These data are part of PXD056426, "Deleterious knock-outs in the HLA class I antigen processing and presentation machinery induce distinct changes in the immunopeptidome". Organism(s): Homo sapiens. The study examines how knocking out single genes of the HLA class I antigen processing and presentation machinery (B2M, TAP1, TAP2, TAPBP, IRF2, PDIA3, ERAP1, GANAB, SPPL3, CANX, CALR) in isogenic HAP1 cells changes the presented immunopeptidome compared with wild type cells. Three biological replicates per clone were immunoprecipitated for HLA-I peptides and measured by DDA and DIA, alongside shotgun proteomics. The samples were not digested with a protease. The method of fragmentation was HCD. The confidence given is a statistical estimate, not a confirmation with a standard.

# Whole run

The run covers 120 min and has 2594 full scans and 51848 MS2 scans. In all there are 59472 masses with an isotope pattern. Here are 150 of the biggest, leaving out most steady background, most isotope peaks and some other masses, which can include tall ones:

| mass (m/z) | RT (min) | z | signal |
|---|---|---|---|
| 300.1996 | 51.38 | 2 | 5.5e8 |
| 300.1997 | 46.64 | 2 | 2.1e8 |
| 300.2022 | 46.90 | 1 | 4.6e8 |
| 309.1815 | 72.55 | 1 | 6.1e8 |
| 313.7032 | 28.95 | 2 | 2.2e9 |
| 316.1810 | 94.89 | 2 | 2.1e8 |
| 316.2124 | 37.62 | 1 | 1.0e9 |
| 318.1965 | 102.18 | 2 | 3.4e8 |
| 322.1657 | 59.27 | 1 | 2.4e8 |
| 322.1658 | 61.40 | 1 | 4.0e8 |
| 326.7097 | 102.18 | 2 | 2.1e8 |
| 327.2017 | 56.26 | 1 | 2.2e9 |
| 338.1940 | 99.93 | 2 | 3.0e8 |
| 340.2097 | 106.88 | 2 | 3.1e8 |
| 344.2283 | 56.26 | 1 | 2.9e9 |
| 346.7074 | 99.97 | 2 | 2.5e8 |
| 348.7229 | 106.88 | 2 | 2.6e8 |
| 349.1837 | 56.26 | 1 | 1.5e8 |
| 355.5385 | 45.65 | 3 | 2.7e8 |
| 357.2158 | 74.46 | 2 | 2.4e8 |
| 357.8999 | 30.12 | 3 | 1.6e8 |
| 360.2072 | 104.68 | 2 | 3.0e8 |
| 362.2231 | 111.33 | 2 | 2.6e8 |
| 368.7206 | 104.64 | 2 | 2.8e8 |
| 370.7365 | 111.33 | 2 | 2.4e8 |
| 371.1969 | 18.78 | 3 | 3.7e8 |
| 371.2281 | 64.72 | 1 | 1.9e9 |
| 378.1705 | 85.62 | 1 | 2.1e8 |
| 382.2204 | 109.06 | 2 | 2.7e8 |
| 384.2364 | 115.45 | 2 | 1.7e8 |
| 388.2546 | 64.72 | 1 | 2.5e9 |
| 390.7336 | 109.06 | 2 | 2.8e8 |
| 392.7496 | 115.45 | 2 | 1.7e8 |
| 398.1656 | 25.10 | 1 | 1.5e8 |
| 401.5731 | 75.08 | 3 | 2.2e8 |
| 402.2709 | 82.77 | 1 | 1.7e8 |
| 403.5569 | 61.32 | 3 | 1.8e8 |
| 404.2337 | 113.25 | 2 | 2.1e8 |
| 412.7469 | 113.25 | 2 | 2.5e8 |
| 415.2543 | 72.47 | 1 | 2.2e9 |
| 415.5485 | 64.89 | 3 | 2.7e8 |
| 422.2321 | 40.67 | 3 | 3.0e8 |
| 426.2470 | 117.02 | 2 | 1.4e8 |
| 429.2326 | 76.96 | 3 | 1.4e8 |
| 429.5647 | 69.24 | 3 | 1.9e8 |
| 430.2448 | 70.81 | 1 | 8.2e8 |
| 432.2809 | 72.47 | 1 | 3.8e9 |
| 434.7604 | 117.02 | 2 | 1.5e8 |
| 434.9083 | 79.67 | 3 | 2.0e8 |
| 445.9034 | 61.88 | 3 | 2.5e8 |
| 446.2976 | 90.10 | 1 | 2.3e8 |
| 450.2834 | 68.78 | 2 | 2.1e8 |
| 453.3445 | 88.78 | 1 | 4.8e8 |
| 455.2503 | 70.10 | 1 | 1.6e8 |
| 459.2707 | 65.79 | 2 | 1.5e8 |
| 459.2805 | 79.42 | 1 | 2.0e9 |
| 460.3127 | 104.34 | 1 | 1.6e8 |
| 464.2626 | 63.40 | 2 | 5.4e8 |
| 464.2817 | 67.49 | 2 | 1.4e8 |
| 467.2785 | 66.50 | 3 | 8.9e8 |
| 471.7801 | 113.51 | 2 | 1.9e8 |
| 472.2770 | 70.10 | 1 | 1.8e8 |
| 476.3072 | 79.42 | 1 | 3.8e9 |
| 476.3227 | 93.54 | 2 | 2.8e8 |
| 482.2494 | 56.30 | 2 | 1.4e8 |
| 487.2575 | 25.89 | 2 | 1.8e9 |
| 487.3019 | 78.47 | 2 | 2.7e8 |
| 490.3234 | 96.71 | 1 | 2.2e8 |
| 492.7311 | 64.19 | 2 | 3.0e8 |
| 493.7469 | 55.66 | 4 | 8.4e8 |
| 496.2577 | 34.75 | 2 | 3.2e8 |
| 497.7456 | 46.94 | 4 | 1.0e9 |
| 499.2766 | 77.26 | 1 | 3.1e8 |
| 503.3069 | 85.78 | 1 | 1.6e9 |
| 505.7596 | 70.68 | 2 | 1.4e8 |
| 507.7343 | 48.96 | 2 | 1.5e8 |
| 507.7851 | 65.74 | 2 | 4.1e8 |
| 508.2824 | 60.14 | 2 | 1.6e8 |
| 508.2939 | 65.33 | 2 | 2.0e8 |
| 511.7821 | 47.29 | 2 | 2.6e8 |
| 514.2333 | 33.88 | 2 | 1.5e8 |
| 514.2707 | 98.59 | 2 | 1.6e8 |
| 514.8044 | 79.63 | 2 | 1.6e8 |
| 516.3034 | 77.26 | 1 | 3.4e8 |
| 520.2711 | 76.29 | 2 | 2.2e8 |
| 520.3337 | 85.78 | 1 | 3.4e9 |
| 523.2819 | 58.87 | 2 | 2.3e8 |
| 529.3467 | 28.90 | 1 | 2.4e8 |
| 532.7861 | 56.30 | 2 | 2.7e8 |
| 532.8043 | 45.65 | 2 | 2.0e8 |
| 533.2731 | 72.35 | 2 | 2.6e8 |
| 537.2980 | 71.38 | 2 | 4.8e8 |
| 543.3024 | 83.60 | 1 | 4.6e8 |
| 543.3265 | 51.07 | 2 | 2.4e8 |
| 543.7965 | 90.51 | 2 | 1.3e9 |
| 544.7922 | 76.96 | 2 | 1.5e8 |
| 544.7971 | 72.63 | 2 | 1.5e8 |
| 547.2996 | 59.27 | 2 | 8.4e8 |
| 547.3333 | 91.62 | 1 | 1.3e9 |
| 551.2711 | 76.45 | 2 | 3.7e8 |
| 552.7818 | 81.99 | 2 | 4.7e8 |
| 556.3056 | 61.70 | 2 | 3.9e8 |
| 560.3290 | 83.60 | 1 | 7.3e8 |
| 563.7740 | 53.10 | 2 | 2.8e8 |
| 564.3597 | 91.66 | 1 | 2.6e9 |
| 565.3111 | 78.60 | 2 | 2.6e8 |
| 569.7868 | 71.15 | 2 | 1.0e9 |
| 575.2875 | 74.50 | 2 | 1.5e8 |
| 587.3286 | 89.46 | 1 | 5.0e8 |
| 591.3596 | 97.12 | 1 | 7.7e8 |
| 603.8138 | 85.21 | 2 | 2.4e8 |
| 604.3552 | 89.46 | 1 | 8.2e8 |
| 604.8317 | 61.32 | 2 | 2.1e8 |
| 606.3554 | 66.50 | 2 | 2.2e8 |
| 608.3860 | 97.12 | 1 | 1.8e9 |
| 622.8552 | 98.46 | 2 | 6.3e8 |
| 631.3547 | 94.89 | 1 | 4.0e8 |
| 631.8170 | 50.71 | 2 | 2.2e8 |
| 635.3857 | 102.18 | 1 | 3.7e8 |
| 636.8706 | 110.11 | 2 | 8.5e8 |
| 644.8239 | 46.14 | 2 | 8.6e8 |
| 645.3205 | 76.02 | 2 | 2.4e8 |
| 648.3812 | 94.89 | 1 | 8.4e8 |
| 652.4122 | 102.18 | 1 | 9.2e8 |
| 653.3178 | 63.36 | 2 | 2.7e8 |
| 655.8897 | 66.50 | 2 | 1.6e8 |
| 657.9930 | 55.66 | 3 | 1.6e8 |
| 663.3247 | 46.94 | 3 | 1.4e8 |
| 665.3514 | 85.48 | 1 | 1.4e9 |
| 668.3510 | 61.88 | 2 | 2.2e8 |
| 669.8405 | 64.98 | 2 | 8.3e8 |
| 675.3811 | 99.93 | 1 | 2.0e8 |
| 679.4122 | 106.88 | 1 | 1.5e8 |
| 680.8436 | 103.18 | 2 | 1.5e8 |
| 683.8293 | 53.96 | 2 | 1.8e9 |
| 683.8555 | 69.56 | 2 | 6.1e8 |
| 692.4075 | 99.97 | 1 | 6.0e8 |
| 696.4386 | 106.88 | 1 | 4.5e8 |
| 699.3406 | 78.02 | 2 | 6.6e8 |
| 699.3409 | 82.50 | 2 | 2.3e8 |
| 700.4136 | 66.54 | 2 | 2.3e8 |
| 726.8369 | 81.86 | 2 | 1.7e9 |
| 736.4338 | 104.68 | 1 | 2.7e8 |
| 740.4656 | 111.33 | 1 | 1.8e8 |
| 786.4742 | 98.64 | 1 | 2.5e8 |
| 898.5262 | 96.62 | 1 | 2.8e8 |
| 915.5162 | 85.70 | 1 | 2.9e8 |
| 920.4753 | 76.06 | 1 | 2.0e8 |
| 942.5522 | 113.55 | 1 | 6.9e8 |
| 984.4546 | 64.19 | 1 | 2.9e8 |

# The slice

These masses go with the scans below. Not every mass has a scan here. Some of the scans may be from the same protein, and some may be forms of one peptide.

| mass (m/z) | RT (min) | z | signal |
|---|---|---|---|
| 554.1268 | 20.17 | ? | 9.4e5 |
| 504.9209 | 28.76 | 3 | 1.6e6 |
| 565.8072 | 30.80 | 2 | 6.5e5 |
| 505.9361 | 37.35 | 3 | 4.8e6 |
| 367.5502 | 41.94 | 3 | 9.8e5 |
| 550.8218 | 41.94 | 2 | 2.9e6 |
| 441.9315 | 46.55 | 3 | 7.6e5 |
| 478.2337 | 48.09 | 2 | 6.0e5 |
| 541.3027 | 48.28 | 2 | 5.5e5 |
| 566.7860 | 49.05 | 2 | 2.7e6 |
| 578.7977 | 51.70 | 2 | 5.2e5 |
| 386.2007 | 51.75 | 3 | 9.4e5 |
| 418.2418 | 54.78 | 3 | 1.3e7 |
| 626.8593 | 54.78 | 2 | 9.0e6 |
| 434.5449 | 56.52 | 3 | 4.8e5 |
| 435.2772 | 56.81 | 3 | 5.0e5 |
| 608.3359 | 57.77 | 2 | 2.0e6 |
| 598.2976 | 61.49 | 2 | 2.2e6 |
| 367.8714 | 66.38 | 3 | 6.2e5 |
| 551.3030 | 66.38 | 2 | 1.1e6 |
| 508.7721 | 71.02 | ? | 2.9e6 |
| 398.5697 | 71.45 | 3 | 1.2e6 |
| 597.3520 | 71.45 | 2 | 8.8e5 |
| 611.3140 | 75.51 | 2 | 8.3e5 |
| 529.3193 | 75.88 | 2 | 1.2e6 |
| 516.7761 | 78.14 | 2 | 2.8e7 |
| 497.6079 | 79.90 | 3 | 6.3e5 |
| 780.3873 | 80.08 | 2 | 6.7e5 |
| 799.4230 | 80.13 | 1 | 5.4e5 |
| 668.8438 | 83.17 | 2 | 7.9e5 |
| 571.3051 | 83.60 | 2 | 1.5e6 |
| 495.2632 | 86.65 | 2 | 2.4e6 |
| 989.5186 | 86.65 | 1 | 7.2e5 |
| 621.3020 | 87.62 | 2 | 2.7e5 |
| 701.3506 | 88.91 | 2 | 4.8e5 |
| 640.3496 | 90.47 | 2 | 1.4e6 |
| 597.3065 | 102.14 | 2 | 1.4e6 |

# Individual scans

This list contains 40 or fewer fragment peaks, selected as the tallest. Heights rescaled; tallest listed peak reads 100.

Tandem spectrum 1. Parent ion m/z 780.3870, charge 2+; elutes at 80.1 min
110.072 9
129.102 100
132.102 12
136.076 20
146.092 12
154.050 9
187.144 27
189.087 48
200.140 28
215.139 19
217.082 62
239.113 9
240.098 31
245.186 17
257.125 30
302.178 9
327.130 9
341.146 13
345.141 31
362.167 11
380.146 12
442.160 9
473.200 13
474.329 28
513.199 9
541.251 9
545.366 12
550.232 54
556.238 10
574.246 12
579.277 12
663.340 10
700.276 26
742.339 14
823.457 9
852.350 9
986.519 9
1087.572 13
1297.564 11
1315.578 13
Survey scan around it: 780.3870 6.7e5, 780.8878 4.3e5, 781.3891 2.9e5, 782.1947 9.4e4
Matched peaks: 132.102 is y1; 245.186 is y2; 474.329 is y4; 545.366 is y5; 823.457 is y7; 986.519 is y8; 1087.572 is y9; 217.082 is b2; 345.141 is b3; 473.200 is b4; 574.246 is b5; 1315.578 is b11; 663.340 is y11-H2O++; 327.130 is b3-H2O; 556.238 is b5-H2O; 1297.564 is b11-H2O; 189.087 is a2; 187.144 is internal-TI-CO; 200.140 is internal-AK; 215.139 is internal-TI; 257.125 is internal-QQ; 380.146 is internal-TYD; 442.160 is internal-YDY; 513.199 is internal-YDYA; 136.076 is immonium Y
Proposed peptide: SEQQTYDYAKTIL (99%)

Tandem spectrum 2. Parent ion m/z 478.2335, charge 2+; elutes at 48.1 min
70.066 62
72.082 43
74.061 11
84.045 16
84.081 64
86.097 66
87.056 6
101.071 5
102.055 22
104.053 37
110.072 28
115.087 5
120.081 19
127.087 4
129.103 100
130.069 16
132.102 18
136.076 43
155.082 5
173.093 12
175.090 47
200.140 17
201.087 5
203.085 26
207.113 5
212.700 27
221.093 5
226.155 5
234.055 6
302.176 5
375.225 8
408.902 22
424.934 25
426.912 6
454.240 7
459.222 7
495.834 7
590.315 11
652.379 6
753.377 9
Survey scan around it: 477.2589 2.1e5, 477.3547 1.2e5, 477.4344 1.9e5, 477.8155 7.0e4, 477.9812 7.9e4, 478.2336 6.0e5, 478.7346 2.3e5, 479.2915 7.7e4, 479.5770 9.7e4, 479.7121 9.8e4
Matched peaks: 132.102 is y1; 375.225 is y3; 590.315 is y6; 753.377 is y7; 203.085 is b2; 175.090 is a2; 84.081 is immonium K-NH3; 86.097 is immonium L/I; 104.053 is immonium M; 136.076 is immonium Y
Proposed peptide: MAYGSAKDL (99%)

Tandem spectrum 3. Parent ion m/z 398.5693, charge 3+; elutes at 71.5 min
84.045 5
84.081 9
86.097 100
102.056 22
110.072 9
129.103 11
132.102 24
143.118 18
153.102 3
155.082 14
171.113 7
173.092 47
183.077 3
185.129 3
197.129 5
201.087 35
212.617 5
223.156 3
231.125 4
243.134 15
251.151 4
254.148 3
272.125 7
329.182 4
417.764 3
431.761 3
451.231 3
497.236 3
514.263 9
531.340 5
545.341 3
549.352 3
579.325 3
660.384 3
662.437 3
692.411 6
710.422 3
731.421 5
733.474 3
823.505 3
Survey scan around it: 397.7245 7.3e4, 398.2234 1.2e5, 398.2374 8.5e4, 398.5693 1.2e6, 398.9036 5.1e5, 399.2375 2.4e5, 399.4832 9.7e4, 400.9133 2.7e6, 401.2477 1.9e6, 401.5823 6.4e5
Matched peaks: 132.102 is y1; 710.422 is y6; 823.505 is y7; 201.087 is b2; 272.125 is b3; 431.761 is b8++; 243.134 is y2-H2O; 692.411 is y6-H2O; 183.077 is b2-H2O; 731.421 is b7-H2O; 173.092 is a2; 143.118 is internal-AV-CO; 171.113 is internal-AV; 185.129 is internal-IA; 223.156 is internal-HI-CO; 251.151 is internal-HI; 451.231 is internal-HIAE; 84.045 is immonium E-H2O; 84.081 is immonium K-NH3; 86.097 is immonium L/I; 102.056 is immonium E; 110.072 is immonium H
Proposed peptide: AEAVLKHIAEL (99%)

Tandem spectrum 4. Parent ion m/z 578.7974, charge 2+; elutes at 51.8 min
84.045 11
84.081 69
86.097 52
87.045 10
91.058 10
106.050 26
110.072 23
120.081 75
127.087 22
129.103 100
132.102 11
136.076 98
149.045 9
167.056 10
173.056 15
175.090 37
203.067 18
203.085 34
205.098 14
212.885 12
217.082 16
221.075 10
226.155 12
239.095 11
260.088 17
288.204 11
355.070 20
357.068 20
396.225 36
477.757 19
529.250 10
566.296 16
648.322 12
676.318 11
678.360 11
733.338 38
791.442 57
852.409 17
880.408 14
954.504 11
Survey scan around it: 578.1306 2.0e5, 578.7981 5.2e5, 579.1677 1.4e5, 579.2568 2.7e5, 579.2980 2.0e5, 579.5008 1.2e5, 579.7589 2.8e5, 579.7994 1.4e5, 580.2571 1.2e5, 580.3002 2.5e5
Matched peaks: 132.102 is y1; 288.204 is y2; 566.296 is y4; 791.442 is y6; 396.225 is y6++; 954.504 is y7; 477.757 is y7++; 203.085 is b2; 175.090 is a2; 84.081 is immonium K-NH3; 86.097 is immonium L/I; 136.076 is immonium Y
Proposed peptide: AMYPKYDRI (99%)

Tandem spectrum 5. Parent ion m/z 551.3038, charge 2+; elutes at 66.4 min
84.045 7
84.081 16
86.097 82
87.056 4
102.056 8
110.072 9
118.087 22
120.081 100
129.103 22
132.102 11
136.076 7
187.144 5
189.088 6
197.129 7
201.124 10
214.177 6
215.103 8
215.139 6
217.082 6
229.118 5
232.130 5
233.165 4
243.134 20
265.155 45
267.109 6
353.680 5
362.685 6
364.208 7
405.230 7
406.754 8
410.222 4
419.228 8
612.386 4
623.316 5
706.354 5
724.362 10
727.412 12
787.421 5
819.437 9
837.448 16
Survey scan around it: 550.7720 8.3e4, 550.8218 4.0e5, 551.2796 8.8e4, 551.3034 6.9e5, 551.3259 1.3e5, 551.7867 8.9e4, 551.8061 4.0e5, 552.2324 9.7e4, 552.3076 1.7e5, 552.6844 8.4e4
Matched peaks: 118.087 is y1; 265.155 is y2; 623.316 is b5; 724.362 is b6; 362.685 is b6++; 837.448 is b7; 419.228 is b7++; 706.354 is b6-H2O; 353.680 is b6-H2O++; 819.437 is b7-H2O; 410.222 is b7-H2O++; 187.144 is internal-TI-CO; 197.129 is internal-TI-H2O; 201.124 is internal-VT; 215.139 is internal-TI; 229.118 is internal-EV; 267.109 is internal-EH; 84.045 is immonium E-H2O; 84.081 is immonium K-NH3; 86.097 is immonium L/I; 102.056 is immonium E; 110.072 is immonium H; 120.081 is immonium F
Proposed peptide: KEHEVTIFV (99%)

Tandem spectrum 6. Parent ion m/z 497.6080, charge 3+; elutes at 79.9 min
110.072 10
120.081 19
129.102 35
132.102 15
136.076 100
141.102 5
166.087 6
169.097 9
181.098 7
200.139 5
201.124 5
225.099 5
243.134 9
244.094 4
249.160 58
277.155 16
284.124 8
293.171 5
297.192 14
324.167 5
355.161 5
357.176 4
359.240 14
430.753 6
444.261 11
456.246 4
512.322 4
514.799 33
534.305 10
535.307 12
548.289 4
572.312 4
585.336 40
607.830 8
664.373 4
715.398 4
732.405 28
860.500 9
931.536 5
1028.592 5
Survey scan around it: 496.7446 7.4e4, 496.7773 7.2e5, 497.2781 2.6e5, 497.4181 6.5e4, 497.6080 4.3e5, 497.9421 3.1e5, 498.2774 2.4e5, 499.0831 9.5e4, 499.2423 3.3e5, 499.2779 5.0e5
Matched peaks: 132.102 is y1; 359.240 is y3; 585.336 is y5; 293.171 is y5++; 732.405 is y6; 860.500 is y7; 430.753 is y7++; 931.536 is y8; 1028.592 is y9; 514.799 is y9++; 572.312 is y10++; 607.830 is y11++; 664.373 is y12++; 277.155 is b2; 249.160 is a2; 141.102 is internal-PA-CO; 169.097 is internal-PA; 200.139 is internal-AK; 284.124 is internal-ADP; 297.192 is internal-PAK; 355.161 is internal-ADPA; 444.261 is internal-PAKF; 120.081 is immonium F; 136.076 is immonium Y
Proposed peptide: YLADPAKFPEARL (99%)

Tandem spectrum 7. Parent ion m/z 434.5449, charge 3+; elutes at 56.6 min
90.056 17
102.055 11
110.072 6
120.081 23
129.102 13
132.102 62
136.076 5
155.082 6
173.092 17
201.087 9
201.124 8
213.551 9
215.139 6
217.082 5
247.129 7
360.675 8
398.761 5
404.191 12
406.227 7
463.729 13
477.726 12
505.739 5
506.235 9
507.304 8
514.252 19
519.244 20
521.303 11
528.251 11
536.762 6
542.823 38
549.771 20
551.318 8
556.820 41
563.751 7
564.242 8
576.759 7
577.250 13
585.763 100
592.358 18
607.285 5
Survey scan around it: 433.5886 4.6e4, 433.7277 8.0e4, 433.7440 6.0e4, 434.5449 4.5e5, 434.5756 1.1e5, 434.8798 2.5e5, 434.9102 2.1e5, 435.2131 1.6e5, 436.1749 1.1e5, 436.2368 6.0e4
Matched peaks: 132.102 is y1; 247.129 is y2; 564.242 is b4; 360.675 is b5++; 404.191 is b6++; 477.726 is b7++; 528.251 is b8++; 585.763 is b9++; 519.244 is b8-H2O++; 576.759 is b9-H2O++; 577.250 is b9-NH3++; 217.082 is internal-TD; 506.235 is internal-DRSF; 102.055 is immonium E; 120.081 is immonium F; 136.076 is immonium Y
Proposed peptide: REYDRSFTDL (99%)

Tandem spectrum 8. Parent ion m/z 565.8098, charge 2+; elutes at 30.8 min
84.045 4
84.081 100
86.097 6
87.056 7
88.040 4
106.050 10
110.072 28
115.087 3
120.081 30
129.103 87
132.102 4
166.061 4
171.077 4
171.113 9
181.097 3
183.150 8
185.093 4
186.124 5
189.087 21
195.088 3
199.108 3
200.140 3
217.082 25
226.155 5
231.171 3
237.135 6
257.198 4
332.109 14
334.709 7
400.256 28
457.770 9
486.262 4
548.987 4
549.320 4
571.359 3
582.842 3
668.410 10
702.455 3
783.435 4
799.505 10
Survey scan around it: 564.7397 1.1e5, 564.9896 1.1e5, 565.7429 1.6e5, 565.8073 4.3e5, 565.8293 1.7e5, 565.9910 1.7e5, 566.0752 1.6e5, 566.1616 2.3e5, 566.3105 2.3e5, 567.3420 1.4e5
Matched peaks: 132.102 is y1; 231.171 is y2; 702.455 is y7; 799.505 is y8; 400.256 is y8++; 457.770 is y9++; 217.082 is b2; 332.109 is b3; 189.087 is a2; 84.045 is immonium E-H2O; 84.081 is immonium K-NH3; 86.097 is immonium L/I; 88.040 is immonium D
Proposed peptide: SEDPSGKKAVL (99%)

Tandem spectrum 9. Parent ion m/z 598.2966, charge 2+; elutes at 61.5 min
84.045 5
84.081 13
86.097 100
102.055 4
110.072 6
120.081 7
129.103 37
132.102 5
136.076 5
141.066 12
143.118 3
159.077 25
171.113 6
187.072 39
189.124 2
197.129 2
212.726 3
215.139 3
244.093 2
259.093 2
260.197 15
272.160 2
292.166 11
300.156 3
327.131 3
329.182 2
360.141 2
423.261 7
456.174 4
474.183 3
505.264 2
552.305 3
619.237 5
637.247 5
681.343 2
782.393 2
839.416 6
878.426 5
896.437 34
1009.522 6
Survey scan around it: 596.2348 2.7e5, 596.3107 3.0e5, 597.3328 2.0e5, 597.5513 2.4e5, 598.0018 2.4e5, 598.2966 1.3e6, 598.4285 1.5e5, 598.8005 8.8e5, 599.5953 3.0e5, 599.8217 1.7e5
Matched peaks: 132.102 is y1; 260.197 is y2; 423.261 is y3; 552.305 is y4; 681.343 is y5; 782.393 is y6; 839.416 is y7; 896.437 is y8; 1009.522 is y9; 505.264 is y9++; 187.072 is b2; 300.156 is b3; 878.426 is y8-H2O; 159.077 is a2; 272.160 is a3; 143.118 is internal-IG-CO; 171.113 is internal-IG; 259.093 is internal-EE; 292.166 is internal-YK; 329.182 is internal-IGGT; 360.141 is internal-TEE; 84.045 is immonium E-H2O; 84.081 is immonium K-NH3; 86.097 is immonium L/I; 102.055 is immonium E; 136.076 is immonium Y
Proposed peptide: GEIGGTEEYKI (99%)

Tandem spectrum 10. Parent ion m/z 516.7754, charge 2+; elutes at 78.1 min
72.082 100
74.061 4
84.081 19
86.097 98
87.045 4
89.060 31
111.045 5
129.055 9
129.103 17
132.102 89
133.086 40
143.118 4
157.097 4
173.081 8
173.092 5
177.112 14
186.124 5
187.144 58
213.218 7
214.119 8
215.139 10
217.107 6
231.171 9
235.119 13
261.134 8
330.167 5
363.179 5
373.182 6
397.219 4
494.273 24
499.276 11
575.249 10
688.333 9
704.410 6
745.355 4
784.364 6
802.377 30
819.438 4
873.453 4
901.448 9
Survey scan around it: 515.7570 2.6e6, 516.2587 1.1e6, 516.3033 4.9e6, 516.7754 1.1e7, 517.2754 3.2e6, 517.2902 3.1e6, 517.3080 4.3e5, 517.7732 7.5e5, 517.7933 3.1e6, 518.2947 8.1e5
Matched peaks: 132.102 is y1; 231.171 is y2; 575.249 is b5; 688.333 is b6; 745.355 is b7; 373.182 is b7++; 802.377 is b8; 901.448 is b9; 784.364 is b8-H2O; 873.453 is a9; 129.103 is internal-GV-CO; 157.097 is internal-GV; 214.119 is internal-GGV; 72.082 is immonium V; 84.081 is immonium K-NH3; 86.097 is immonium L/I
Proposed peptide: KEEMGIGGVL (99%)
Probable second peptide in the scan: TIDPIPHQL, 2+, precursor 517.29. Ions: 215.139 is b2; 330.167 is b3; 397.219 is y3; 494.273 is y4; 704.410 is y6; 819.438 is y7

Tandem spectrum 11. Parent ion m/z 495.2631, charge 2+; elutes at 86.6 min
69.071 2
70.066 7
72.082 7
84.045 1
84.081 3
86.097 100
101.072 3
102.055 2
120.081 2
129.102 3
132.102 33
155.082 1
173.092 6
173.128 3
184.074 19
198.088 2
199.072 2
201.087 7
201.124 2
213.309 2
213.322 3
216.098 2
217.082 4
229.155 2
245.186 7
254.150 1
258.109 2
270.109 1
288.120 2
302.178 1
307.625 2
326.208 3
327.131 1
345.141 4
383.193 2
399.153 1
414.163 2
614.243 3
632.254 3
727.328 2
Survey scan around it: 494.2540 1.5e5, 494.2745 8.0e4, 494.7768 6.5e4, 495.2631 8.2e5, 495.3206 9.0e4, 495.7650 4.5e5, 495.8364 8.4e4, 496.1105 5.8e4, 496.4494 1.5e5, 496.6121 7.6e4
Matched peaks: 132.102 is y1; 245.186 is y2; 201.087 is b2; 288.120 is b3; 632.254 is b6; 270.109 is b3-H2O; 399.153 is b4-H2O; 614.243 is b6-H2O; 727.328 is b7-H2O; 173.092 is a2; 173.128 is internal-SL-CO; 198.088 is internal-QS-H2O; 199.072 is internal-ES-H2O; 201.124 is internal-SL; 216.098 is internal-QS; 217.082 is internal-ES; 258.109 is internal-EQ; 327.131 is internal-SEQ-H2O; 345.141 is internal-SEQ; 84.045 is immonium E-H2O; 86.097 is immonium L/I; 101.072 is immonium Q; 102.055 is immonium E
Proposed peptide: AESEQSLIL (90%)

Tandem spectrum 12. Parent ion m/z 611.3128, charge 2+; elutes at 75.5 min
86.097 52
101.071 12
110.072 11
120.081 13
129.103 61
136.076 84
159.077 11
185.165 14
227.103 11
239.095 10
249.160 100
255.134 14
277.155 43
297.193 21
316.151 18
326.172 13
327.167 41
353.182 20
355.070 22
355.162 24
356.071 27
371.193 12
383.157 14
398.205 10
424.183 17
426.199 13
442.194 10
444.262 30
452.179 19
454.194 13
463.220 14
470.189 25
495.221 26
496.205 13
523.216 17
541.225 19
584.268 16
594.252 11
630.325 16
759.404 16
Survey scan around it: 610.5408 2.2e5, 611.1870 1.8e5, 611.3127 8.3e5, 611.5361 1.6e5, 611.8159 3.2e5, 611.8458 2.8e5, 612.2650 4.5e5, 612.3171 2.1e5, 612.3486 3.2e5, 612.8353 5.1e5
Matched peaks: 316.151 is y3; 277.155 is b2; 463.220 is b4; 759.404 is b7; 371.193 is b7-H2O++; 249.160 is a2; 297.193 is internal-PAK; 355.162 is internal-ADPA; 444.262 is internal-PAKF; 86.097 is immonium L/I; 120.081 is immonium F; 136.076 is immonium Y
Proposed peptide: YLADPAKFPEA (90%)

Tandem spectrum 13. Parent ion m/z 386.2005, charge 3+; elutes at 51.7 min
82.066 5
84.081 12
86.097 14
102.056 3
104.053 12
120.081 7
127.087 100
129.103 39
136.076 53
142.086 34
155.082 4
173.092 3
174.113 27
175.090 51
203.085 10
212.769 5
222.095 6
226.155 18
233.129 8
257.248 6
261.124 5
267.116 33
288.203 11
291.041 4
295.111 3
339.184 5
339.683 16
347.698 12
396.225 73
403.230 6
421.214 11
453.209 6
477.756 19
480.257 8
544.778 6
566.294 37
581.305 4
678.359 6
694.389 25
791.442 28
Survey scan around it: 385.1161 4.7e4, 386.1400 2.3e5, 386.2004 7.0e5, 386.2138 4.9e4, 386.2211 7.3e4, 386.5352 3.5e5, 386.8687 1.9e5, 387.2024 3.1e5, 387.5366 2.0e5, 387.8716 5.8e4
The same neutral mass as scan 4, at another charge and at about the same time. The peaks in common include that scan's b2, y2, y4, y6, y6++ and y7++.
Matched peaks: 288.203 is y2; 403.230 is y3; 566.294 is y4; 694.389 is y5; 347.698 is y5++; 791.442 is y6; 396.225 is y6++; 477.756 is y7++; 203.085 is b2; 339.184 is y5-NH3++; 175.090 is a2; 226.155 is internal-PK; 233.129 is internal-YP-CO; 261.124 is internal-YP; 267.116 is internal-MY-CO; 295.111 is internal-MY; 84.081 is immonium K-NH3; 86.097 is immonium L/I; 104.053 is immonium M; 136.076 is immonium Y
Proposed peptide: AMYPKYDRI (99%)

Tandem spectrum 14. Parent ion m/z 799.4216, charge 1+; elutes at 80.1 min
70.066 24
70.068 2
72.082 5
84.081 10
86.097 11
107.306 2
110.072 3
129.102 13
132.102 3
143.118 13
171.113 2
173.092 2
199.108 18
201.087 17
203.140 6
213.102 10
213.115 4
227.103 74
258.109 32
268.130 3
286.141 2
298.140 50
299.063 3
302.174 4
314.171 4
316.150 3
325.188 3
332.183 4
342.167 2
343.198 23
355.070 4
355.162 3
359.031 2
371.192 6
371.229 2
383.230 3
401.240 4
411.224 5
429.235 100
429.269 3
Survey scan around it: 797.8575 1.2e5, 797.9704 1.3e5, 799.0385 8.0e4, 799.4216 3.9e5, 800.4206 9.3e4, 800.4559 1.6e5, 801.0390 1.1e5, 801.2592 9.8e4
Matched peaks: 132.102 is y1; 203.140 is y2; 332.183 is y3; 429.235 is y4; 201.087 is b2; 258.109 is b3; 371.192 is b4; 314.171 is y3-H2O; 411.224 is y4-H2O; 173.092 is a2; 343.198 is a4; 143.118 is internal-GI-CO; 171.113 is internal-GI; 199.108 is internal-PE-CO; 227.103 is internal-PE; 298.140 is internal-PEA; 70.066 is immonium P; 86.097 is immonium L/I
Proposed peptide: AEGIPEAL (99%)

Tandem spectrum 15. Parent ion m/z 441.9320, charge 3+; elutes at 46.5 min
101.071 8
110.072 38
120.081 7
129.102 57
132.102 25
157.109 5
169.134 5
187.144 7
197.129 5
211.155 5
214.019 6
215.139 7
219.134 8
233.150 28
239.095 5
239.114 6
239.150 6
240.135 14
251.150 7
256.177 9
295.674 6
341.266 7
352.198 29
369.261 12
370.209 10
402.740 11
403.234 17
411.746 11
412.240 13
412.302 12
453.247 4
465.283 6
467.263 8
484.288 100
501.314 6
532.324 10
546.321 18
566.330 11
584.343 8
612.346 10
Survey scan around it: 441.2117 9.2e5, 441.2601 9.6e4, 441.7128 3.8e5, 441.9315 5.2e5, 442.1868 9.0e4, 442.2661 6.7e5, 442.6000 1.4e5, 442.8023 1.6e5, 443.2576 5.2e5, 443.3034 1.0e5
Matched peaks: 132.102 is y1; 233.150 is y2; 370.209 is y3; 584.343 is y5; 256.177 is b2; 369.261 is b3; 484.288 is b4; 612.346 is b5; 546.321 is b9++; 215.139 is y2-H2O; 352.198 is y3-H2O; 465.283 is y4-H2O; 566.330 is y5-H2O; 411.746 is y7-H2O++; 239.150 is b2-NH3; 120.081 is b2-NH3++; 467.263 is b4-NH3; 412.240 is b7-H2O++; 341.266 is a3; 239.114 is internal-HT; 251.150 is internal-LH; 453.247 is internal-TLHT; 101.071 is immonium Q; 110.072 is immonium H
Proposed peptide: RVIDQKTLHTL (99%)

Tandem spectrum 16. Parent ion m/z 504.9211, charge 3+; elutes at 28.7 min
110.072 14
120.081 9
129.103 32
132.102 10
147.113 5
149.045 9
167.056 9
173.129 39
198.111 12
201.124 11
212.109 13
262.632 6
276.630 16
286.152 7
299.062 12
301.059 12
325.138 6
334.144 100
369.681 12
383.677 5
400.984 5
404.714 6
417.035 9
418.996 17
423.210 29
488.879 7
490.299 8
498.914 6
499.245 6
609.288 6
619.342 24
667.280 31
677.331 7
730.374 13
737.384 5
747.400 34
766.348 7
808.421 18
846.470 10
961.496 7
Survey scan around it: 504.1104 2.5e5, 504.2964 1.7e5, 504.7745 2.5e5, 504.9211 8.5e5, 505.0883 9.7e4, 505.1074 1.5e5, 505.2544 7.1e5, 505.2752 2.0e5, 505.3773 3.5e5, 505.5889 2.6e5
Matched peaks: 132.102 is y1; 490.299 is y4; 619.342 is y5; 747.400 is y6; 846.470 is y7; 961.496 is y8; 286.152 is b2; 423.210 is b3; 212.109 is b3++; 276.630 is b4++; 667.280 is b5; 334.144 is b5++; 766.348 is b6; 383.677 is b6++; 730.374 is y6-NH3; 325.138 is b5-H2O++; 498.914 is p-H2O+++; 499.245 is p-NH3+++; 110.072 is immonium H
Proposed peptide: REHEDVQERTTL (99%)

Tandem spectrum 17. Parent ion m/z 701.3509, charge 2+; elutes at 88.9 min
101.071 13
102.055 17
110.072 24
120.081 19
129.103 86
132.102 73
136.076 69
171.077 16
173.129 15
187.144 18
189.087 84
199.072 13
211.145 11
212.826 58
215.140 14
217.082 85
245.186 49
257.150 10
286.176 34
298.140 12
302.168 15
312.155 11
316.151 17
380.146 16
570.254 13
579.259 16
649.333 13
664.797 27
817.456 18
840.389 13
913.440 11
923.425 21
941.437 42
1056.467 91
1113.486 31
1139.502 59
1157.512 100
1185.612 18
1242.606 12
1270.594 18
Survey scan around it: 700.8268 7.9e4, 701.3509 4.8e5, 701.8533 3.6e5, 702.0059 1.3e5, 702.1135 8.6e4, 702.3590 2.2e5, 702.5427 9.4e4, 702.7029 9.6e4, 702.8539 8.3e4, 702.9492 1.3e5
Matched peaks: 132.102 is y1; 245.186 is y2; 1185.612 is y9; 217.082 is b2; 380.146 is b3; 649.333 is b5; 941.437 is b7; 1056.467 is b8; 1157.512 is b9; 579.259 is b9++; 1270.594 is b10; 199.072 is b2-H2O; 923.425 is b7-H2O; 1139.502 is b9-H2O; 570.254 is b9-H2O++; 189.087 is a2; 913.440 is a7; 1242.606 is a10; 187.144 is internal-TL-CO; 215.140 is internal-TL; 102.055 is immonium E; 136.076 is immonium Y
Proposed peptide: SEYLRYEDTLL (99%)

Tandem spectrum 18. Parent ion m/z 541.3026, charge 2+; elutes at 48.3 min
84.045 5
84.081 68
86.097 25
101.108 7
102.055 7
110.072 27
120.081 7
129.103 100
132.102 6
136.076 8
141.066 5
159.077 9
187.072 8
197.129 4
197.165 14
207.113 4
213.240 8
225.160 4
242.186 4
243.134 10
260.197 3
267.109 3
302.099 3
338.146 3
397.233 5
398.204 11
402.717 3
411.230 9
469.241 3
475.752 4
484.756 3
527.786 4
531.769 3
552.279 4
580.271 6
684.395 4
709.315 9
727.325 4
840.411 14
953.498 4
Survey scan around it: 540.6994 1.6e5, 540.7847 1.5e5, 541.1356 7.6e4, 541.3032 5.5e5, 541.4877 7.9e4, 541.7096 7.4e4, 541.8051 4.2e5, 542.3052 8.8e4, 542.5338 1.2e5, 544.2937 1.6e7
Matched peaks: 132.102 is y1; 398.204 is y3; 469.241 is y4; 727.325 is y6; 840.411 is y7; 953.498 is y8; 242.186 is b2; 684.395 is b6; 411.230 is b7++; 475.752 is b8++; 243.134 is y2-H2O; 580.271 is y5-H2O; 709.315 is y6-H2O; 225.160 is b2-NH3; 402.717 is b7-NH3++; 101.108 is a1; 338.146 is internal-EAH; 84.045 is immonium E-H2O; 84.081 is immonium K-NH3; 86.097 is immonium L/I; 102.055 is immonium E; 110.072 is immonium H
Proposed peptide: KILEEAHEL (99%)

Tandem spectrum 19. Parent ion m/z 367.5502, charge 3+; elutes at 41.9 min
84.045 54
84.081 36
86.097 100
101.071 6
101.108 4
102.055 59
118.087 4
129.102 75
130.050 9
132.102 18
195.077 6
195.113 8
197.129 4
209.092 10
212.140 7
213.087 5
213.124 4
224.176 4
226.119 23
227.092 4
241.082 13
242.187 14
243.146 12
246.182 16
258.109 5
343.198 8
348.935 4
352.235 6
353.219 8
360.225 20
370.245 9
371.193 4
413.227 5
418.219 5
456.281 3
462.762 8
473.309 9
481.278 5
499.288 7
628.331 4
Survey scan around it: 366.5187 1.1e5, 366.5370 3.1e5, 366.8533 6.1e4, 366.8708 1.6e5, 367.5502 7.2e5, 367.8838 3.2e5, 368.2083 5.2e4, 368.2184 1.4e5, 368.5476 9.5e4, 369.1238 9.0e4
Matched peaks: 118.087 is y1; 246.182 is y2; 360.225 is y3; 473.309 is y4; 242.187 is b2; 370.245 is b3; 499.288 is b4; 628.331 is b5; 343.198 is y3-NH3; 456.281 is y4-NH3; 224.176 is b2-H2O; 352.235 is b3-H2O; 353.219 is b3-NH3; 481.278 is b4-H2O; 101.108 is a1; 371.193 is internal-LQE; 84.045 is immonium E-H2O; 84.081 is immonium K-NH3; 86.097 is immonium L/I; 101.071 is immonium Q; 102.055 is immonium E
Proposed peptide: KLQEELNKV (99%)

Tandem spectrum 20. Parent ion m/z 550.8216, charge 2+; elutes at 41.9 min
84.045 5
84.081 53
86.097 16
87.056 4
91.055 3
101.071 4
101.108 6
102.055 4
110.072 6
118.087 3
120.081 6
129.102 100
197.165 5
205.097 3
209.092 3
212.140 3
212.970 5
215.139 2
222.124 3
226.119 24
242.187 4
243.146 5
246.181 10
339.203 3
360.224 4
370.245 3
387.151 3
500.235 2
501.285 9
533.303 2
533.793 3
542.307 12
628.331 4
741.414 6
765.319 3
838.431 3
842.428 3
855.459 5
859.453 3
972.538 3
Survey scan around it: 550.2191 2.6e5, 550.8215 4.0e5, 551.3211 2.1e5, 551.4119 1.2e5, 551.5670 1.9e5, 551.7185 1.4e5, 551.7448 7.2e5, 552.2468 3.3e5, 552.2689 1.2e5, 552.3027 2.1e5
The same neutral mass as scan 19, at another charge and at about the same time. Recurring here: that scan's b2, b3, b5, y1, y2 and y3.
Matched peaks: 118.087 is y1; 246.181 is y2; 360.224 is y3; 859.453 is y7; 972.538 is y8; 242.187 is b2; 370.245 is b3; 628.331 is b5; 741.414 is b6; 855.459 is b7; 842.428 is y7-NH3; 838.431 is b7-NH3; 101.108 is a1; 542.307 is p-NH3++; 387.151 is internal-QEE; 500.235 is internal-LQEE; 84.045 is immonium E-H2O; 84.081 is immonium K-NH3; 86.097 is immonium L/I; 87.056 is immonium N; 101.071 is immonium Q; 102.055 is immonium E
Proposed peptide: KLQEELNKV (99%)

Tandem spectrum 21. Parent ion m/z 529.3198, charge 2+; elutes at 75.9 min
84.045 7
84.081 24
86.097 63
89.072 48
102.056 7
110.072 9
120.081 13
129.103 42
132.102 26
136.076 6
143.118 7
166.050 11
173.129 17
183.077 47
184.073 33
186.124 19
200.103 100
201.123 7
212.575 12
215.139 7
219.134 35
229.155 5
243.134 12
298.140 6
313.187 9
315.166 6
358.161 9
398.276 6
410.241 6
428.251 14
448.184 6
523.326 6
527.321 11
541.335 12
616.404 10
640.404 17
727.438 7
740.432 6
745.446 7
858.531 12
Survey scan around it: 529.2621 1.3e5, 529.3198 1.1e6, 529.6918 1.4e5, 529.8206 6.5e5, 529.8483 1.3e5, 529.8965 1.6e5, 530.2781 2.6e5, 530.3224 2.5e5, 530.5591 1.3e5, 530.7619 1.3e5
Matched peaks: 132.102 is y1; 219.134 is y2; 616.404 is y6; 745.446 is y7; 858.531 is y8; 200.103 is b2; 313.187 is b3; 740.432 is b7; 201.123 is y2-H2O; 727.438 is y7-H2O; 183.077 is b2-NH3; 186.124 is internal-GK; 215.139 is internal-LE-CO; 243.134 is internal-LE; 315.166 is internal-EGK; 398.276 is internal-GKLV; 428.251 is internal-LEGK; 84.045 is immonium E-H2O; 84.081 is immonium K-NH3; 86.097 is immonium L/I; 102.056 is immonium E
Proposed peptide: AQLEGKLVSI (99%)

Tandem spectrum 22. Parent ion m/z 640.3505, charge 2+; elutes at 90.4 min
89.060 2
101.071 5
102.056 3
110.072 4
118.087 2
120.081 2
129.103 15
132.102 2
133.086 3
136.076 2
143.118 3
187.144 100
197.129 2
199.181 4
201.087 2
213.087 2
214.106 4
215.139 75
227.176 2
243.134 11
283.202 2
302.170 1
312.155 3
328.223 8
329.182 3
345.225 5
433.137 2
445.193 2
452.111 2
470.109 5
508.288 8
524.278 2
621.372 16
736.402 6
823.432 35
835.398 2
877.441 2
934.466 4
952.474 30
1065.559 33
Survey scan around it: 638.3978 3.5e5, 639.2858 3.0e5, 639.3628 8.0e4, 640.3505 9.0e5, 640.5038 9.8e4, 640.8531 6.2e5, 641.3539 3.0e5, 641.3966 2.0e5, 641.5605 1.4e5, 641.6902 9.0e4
Matched peaks: 118.087 is y1; 345.225 is y3; 508.288 is y4; 621.372 is y5; 736.402 is y6; 823.432 is y7; 952.474 is y8; 1065.559 is y9; 215.139 is b2; 328.223 is b3; 934.466 is y8-H2O; 524.278 is y9-H2O++; 197.129 is b2-H2O; 187.144 is a2; 199.181 is internal-LL-CO; 227.176 is internal-LL; 243.134 is internal-LE; 445.193 is internal-LESD; 102.056 is immonium E; 136.076 is immonium Y
Proposed peptide: TLLESDLYRAV (99%)

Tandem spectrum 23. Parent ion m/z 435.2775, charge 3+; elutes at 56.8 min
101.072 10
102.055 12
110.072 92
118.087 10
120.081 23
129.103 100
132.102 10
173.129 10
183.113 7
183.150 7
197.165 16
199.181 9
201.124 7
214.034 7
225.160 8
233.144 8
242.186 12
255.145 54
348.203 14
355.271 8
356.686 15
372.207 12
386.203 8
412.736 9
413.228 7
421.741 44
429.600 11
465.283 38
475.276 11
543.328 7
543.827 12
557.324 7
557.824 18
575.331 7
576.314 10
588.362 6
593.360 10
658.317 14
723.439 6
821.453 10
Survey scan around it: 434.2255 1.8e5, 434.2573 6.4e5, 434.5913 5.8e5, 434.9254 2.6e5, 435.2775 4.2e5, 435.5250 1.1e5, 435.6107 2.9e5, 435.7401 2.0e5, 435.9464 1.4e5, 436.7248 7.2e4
Matched peaks: 118.087 is y1; 255.145 is y2; 465.283 is y4; 233.144 is y4++; 821.453 is y7; 475.276 is y8++; 588.362 is y10++; 242.186 is b2; 355.271 is b3; 576.314 is y5-NH3; 225.160 is b2-NH3; 429.600 is p-NH3+++; 348.203 is internal-PLH; 101.072 is immonium Q; 102.055 is immonium E; 110.072 is immonium H
Proposed peptide: KLLKEVQPLHV (99%)

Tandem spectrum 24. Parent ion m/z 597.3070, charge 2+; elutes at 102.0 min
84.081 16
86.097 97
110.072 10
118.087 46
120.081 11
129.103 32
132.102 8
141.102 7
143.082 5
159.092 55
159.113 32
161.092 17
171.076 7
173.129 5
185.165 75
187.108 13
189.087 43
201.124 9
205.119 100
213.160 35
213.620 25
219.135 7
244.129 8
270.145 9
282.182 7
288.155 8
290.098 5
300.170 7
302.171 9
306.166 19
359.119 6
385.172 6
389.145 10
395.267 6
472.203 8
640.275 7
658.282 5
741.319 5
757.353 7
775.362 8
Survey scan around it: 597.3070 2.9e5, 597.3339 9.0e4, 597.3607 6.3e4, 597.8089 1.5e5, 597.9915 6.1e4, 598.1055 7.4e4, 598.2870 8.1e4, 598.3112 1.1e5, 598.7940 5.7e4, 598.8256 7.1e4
Matched peaks: 118.087 is y1; 205.119 is y2; 306.166 is y3; 213.160 is b2; 775.362 is b7; 187.108 is y2-H2O; 288.155 is y3-H2O; 757.353 is b7-H2O; 185.165 is a2; 161.092 is internal-TS-CO; 171.076 is internal-TS-H2O; 173.129 is internal-SI-CO; 189.087 is internal-TS; 201.124 is internal-SI; 290.098 is internal-SDS; 300.170 is internal-LW; 302.171 is internal-SIT; 389.145 is internal-WSD; 86.097 is immonium L/I; 159.092 is immonium W
Proposed peptide: VLWSDSSITSV (95%)

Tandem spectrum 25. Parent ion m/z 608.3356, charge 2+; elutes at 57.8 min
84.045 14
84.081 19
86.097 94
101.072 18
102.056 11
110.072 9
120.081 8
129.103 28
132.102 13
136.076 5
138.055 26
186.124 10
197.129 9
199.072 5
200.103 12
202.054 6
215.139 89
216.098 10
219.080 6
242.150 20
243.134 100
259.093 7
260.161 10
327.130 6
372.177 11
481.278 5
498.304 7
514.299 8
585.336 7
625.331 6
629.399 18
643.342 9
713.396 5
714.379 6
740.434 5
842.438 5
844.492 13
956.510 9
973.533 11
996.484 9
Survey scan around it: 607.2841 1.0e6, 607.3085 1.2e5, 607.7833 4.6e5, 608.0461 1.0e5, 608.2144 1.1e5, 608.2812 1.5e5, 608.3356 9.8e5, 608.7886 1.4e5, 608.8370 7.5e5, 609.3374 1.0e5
Matched peaks: 132.102 is y1; 260.161 is y2; 629.399 is y6; 844.492 is y8; 973.533 is y9; 243.134 is b2; 372.177 is b3; 956.510 is b9; 242.150 is y2-H2O; 740.434 is y7-NH3; 215.139 is a2; 186.124 is internal-GK; 200.103 is internal-AQ; 216.098 is internal-SQ; 259.093 is internal-EE; 84.045 is immonium E-H2O; 84.081 is immonium K-NH3; 86.097 is immonium L/I; 101.072 is immonium Q; 102.056 is immonium E
Proposed peptide: LEESQGKIAQL (99%)

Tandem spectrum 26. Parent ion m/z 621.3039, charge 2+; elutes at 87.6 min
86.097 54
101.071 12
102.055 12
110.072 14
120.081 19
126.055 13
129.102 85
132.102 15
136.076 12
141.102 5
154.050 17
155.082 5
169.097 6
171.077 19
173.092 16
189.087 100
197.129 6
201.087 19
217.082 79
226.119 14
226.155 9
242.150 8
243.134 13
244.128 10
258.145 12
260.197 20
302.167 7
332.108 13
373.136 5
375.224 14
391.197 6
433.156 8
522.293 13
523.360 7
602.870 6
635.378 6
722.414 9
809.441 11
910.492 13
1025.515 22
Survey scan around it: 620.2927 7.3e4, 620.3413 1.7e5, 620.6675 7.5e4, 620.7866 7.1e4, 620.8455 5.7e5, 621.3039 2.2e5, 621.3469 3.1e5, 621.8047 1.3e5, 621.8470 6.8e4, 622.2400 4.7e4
Matched peaks: 132.102 is y1; 260.197 is y2; 375.224 is y3; 522.293 is y4; 635.378 is y5; 722.414 is y6; 809.441 is y7; 910.492 is y8; 1025.515 is y9; 217.082 is b2; 332.108 is b3; 433.156 is b4; 189.087 is a2; 244.128 is internal-DK; 391.197 is internal-FDK; 86.097 is immonium L/I; 102.055 is immonium E; 120.081 is immonium F
Proposed peptide: SEDTSSLFDKL (99%)

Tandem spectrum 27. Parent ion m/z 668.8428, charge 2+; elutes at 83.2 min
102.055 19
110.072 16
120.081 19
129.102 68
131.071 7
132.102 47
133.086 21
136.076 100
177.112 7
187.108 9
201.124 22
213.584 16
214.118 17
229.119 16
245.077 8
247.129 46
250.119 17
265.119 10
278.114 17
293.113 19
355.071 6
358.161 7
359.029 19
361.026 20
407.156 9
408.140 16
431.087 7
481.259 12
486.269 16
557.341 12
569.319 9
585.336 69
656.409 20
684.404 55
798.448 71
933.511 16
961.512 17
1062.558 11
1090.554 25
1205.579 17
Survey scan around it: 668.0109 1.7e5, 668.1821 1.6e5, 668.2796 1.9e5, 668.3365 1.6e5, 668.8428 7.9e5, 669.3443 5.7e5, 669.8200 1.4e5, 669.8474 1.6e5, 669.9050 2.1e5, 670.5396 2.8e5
Matched peaks: 132.102 is y1; 247.129 is y2; 486.269 is b4; 585.336 is b5; 684.404 is b6; 798.448 is b7; 961.512 is b8; 481.259 is b8++; 1090.554 is b9; 1205.579 is b10; 229.119 is y2-H2O; 358.161 is y3-H2O; 557.341 is a5; 656.409 is a6; 933.511 is a8; 1062.558 is a9; 201.124 is internal-SL; 214.118 is internal-VN; 245.077 is internal-ED; 250.119 is internal-NY-CO; 265.119 is internal-YE-CO; 278.114 is internal-NY; 293.113 is internal-YE; 407.156 is internal-NYE; 408.140 is internal-YED; 102.055 is immonium E; 136.076 is immonium Y
Proposed peptide: RESLVVNYEDL (99%)

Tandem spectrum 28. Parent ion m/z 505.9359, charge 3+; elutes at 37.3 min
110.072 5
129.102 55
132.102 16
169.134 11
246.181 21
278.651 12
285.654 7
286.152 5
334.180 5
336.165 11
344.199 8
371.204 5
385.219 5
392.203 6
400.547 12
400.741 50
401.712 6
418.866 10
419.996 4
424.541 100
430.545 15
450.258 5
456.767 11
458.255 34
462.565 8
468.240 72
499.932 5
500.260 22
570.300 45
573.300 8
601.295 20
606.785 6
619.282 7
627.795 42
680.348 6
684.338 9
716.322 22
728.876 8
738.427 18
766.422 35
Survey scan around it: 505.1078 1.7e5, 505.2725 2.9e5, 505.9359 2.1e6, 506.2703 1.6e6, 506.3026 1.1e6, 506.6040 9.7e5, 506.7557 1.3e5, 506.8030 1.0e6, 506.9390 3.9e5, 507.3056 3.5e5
Matched peaks: 132.102 is y1; 400.741 is y6++; 458.255 is y7++; 680.348 is y11++; 286.152 is b2; 385.219 is b3; 601.295 is b5; 716.322 is b6; 627.795 is b10-NH3++; 684.338 is b11-NH3++; 573.300 is a5; 499.932 is p-H2O+++; 500.260 is p-NH3+++
Proposed peptide: REVSEDRRQDLL (99%)

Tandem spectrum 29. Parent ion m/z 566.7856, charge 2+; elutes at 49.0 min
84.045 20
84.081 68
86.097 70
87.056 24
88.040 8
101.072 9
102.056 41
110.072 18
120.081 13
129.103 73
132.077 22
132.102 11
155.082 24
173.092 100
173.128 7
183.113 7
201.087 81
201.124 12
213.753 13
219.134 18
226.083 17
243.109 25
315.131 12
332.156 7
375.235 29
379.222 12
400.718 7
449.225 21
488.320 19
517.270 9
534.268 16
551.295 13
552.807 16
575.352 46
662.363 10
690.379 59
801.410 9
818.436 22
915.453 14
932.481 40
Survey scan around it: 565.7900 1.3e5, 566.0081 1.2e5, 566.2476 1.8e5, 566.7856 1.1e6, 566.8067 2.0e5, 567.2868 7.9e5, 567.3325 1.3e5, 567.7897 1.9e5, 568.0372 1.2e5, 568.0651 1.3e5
Matched peaks: 132.102 is y1; 219.134 is y2; 375.235 is y3; 488.320 is y4; 575.352 is y5; 690.379 is y6; 818.436 is y7; 932.481 is y8; 201.087 is b2; 315.131 is b3; 201.124 is y2-H2O; 801.410 is y7-NH3; 400.718 is y7-H2O++; 915.453 is y8-NH3; 173.092 is a2; 243.109 is internal-NQ; 84.045 is immonium E-H2O; 86.097 is immonium L/I; 87.056 is immonium N; 88.040 is immonium D; 101.072 is immonium Q; 102.056 is immonium E
Proposed peptide: AENQDSLRSL (99%)

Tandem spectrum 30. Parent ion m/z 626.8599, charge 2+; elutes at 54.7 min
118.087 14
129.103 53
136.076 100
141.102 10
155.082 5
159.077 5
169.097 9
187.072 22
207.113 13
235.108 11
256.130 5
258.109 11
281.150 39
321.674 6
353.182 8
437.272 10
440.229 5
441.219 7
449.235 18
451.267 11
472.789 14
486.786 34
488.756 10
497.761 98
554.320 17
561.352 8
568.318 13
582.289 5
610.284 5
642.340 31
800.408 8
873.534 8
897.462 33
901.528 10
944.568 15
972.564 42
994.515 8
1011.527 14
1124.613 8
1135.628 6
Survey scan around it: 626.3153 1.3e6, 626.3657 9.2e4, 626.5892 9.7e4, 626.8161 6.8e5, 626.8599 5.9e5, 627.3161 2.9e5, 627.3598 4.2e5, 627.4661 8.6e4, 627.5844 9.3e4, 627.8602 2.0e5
Matched peaks: 118.087 is y1; 281.150 is y2; 1011.527 is y9; 1124.613 is y10; 561.352 is b4; 901.528 is b8; 451.267 is b8++; 972.564 is b9; 486.786 is b9++; 1135.628 is b10; 568.318 is b10++; 873.534 is a8; 944.568 is a9; 155.082 is internal-PG; 207.113 is internal-AY-CO; 235.108 is internal-AY; 136.076 is immonium Y
Proposed peptide: KLYRPGSVAYV (99%)

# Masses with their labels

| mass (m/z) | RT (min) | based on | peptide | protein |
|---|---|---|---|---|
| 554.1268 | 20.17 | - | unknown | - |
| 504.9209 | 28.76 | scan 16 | REHEDVQERTTL | MCC |
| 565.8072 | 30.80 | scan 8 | SEDPSGKKAVL | COQ8A |
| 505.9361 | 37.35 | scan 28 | REVSEDRRQDLL | EPPK1 |
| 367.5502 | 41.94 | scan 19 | KLQEELNKV | HMMR |
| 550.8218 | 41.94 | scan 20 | KLQEELNKV | HMMR |
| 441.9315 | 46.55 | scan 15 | RVIDQKTLHTL | EPPK1 |
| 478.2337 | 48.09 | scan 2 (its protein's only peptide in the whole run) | MAYGSAKDL | STRADA (rests on one peptide) |
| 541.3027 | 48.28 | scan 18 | KILEEAHEL | SOS1 |
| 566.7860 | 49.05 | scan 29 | AENQDSLRSL | STON1 |
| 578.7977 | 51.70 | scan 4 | AMYPKYDRI | MCM2 |
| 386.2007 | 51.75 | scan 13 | AMYPKYDRI | MCM2 |
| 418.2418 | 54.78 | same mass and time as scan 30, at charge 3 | KLYRPGSVAYV | ACLY |
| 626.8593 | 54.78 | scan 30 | KLYRPGSVAYV | ACLY |
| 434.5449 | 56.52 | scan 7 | REYDRSFTDL | COQ8A |
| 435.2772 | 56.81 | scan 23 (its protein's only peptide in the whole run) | KLLKEVQPLHV | INTS9 (rests on one peptide) |
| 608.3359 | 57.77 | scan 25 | LEESQGKIAQL | HMMR |
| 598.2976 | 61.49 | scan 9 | GEIGGTEEYKI | ACLY |
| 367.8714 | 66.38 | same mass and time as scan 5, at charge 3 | KEHEVTIFV | ACLY |
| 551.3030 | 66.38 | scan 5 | KEHEVTIFV | ACLY |
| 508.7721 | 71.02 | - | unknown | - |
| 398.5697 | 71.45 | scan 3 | AEAVLKHIAEL | UBA6 |
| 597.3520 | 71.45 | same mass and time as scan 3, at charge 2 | AEAVLKHIAEL | UBA6 |
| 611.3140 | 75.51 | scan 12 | YLADPAKFPEA | MRPL15 |
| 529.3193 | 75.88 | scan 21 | AQLEGKLVSI | HMMR |
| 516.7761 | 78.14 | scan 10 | KEEMGIGGVL | ACLY |
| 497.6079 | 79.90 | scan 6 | YLADPAKFPEARL | MRPL15 |
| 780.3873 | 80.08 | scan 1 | SEQQTYDYAKTIL | ACLY |
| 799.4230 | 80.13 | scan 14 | AEGIPEAL | ACLY |
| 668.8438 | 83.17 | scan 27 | RESLVVNYEDL | MCM2 |
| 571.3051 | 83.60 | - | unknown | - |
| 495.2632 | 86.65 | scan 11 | AESEQSLIL | MCC |
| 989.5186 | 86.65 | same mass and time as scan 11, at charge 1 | AESEQSLIL | MCC |
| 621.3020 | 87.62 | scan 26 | SEDTSSLFDKL | HIF1A |
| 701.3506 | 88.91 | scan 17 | SEYLRYEDTLL | TXNIP |
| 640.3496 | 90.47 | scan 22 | TLLESDLYRAV | SOS1 |
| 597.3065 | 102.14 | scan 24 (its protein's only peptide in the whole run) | VLWSDSSITSV | ZCCHC14 (rests on one peptide) |

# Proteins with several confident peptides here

- Scans 1, 5, 9, 10, 14 and 30: 6 peptides of ATP-citrate synthase (ACLY, P53396). These scans cover residues 312-324, 369-377, 598-605, 650-660, 717-727 and 864-873 of its 1101 residues.
- Scans 4, 13 and 27: 2 peptides of DNA replication licensing factor MCM2 (MCM2, P49736). These scans cover residues 227-237 and 269-277 of its 904 residues.
- Scans 6 and 12: 2 peptides of Large ribosomal subunit protein uL15m (MRPL15, Q9P015). These scans cover residues 222-234 of its 296 residues.
- Scans 7 and 8: 2 peptides of Atypical kinase COQ8A, mitochondrial (COQ8A, Q8NI60). These scans cover residues 239-249 and 512-521 of its 647 residues.
- Scans 11 and 16: 2 peptides of Colorectal mutant cancer protein (MCC, P23508). These scans cover residues 65-76 and 466-474 of its 829 residues.
- Scans 15 and 28: 2 peptides of Epiplakin (EPPK1, P58107). These scans cover residues 1863-1873 and 2461-2472 of its 5088 residues.
- Scans 18 and 22: 2 peptides of Son of sevenless homolog 1 (SOS1, Q07889). These scans cover residues 789-799 and 899-907 of its 1333 residues.
- Scans 19, 20, 21 and 25: 3 peptides of Hyaluronan mediated motility receptor (HMMR, O75330). These scans cover residues 202-219 and 671-679 of its 724 residues.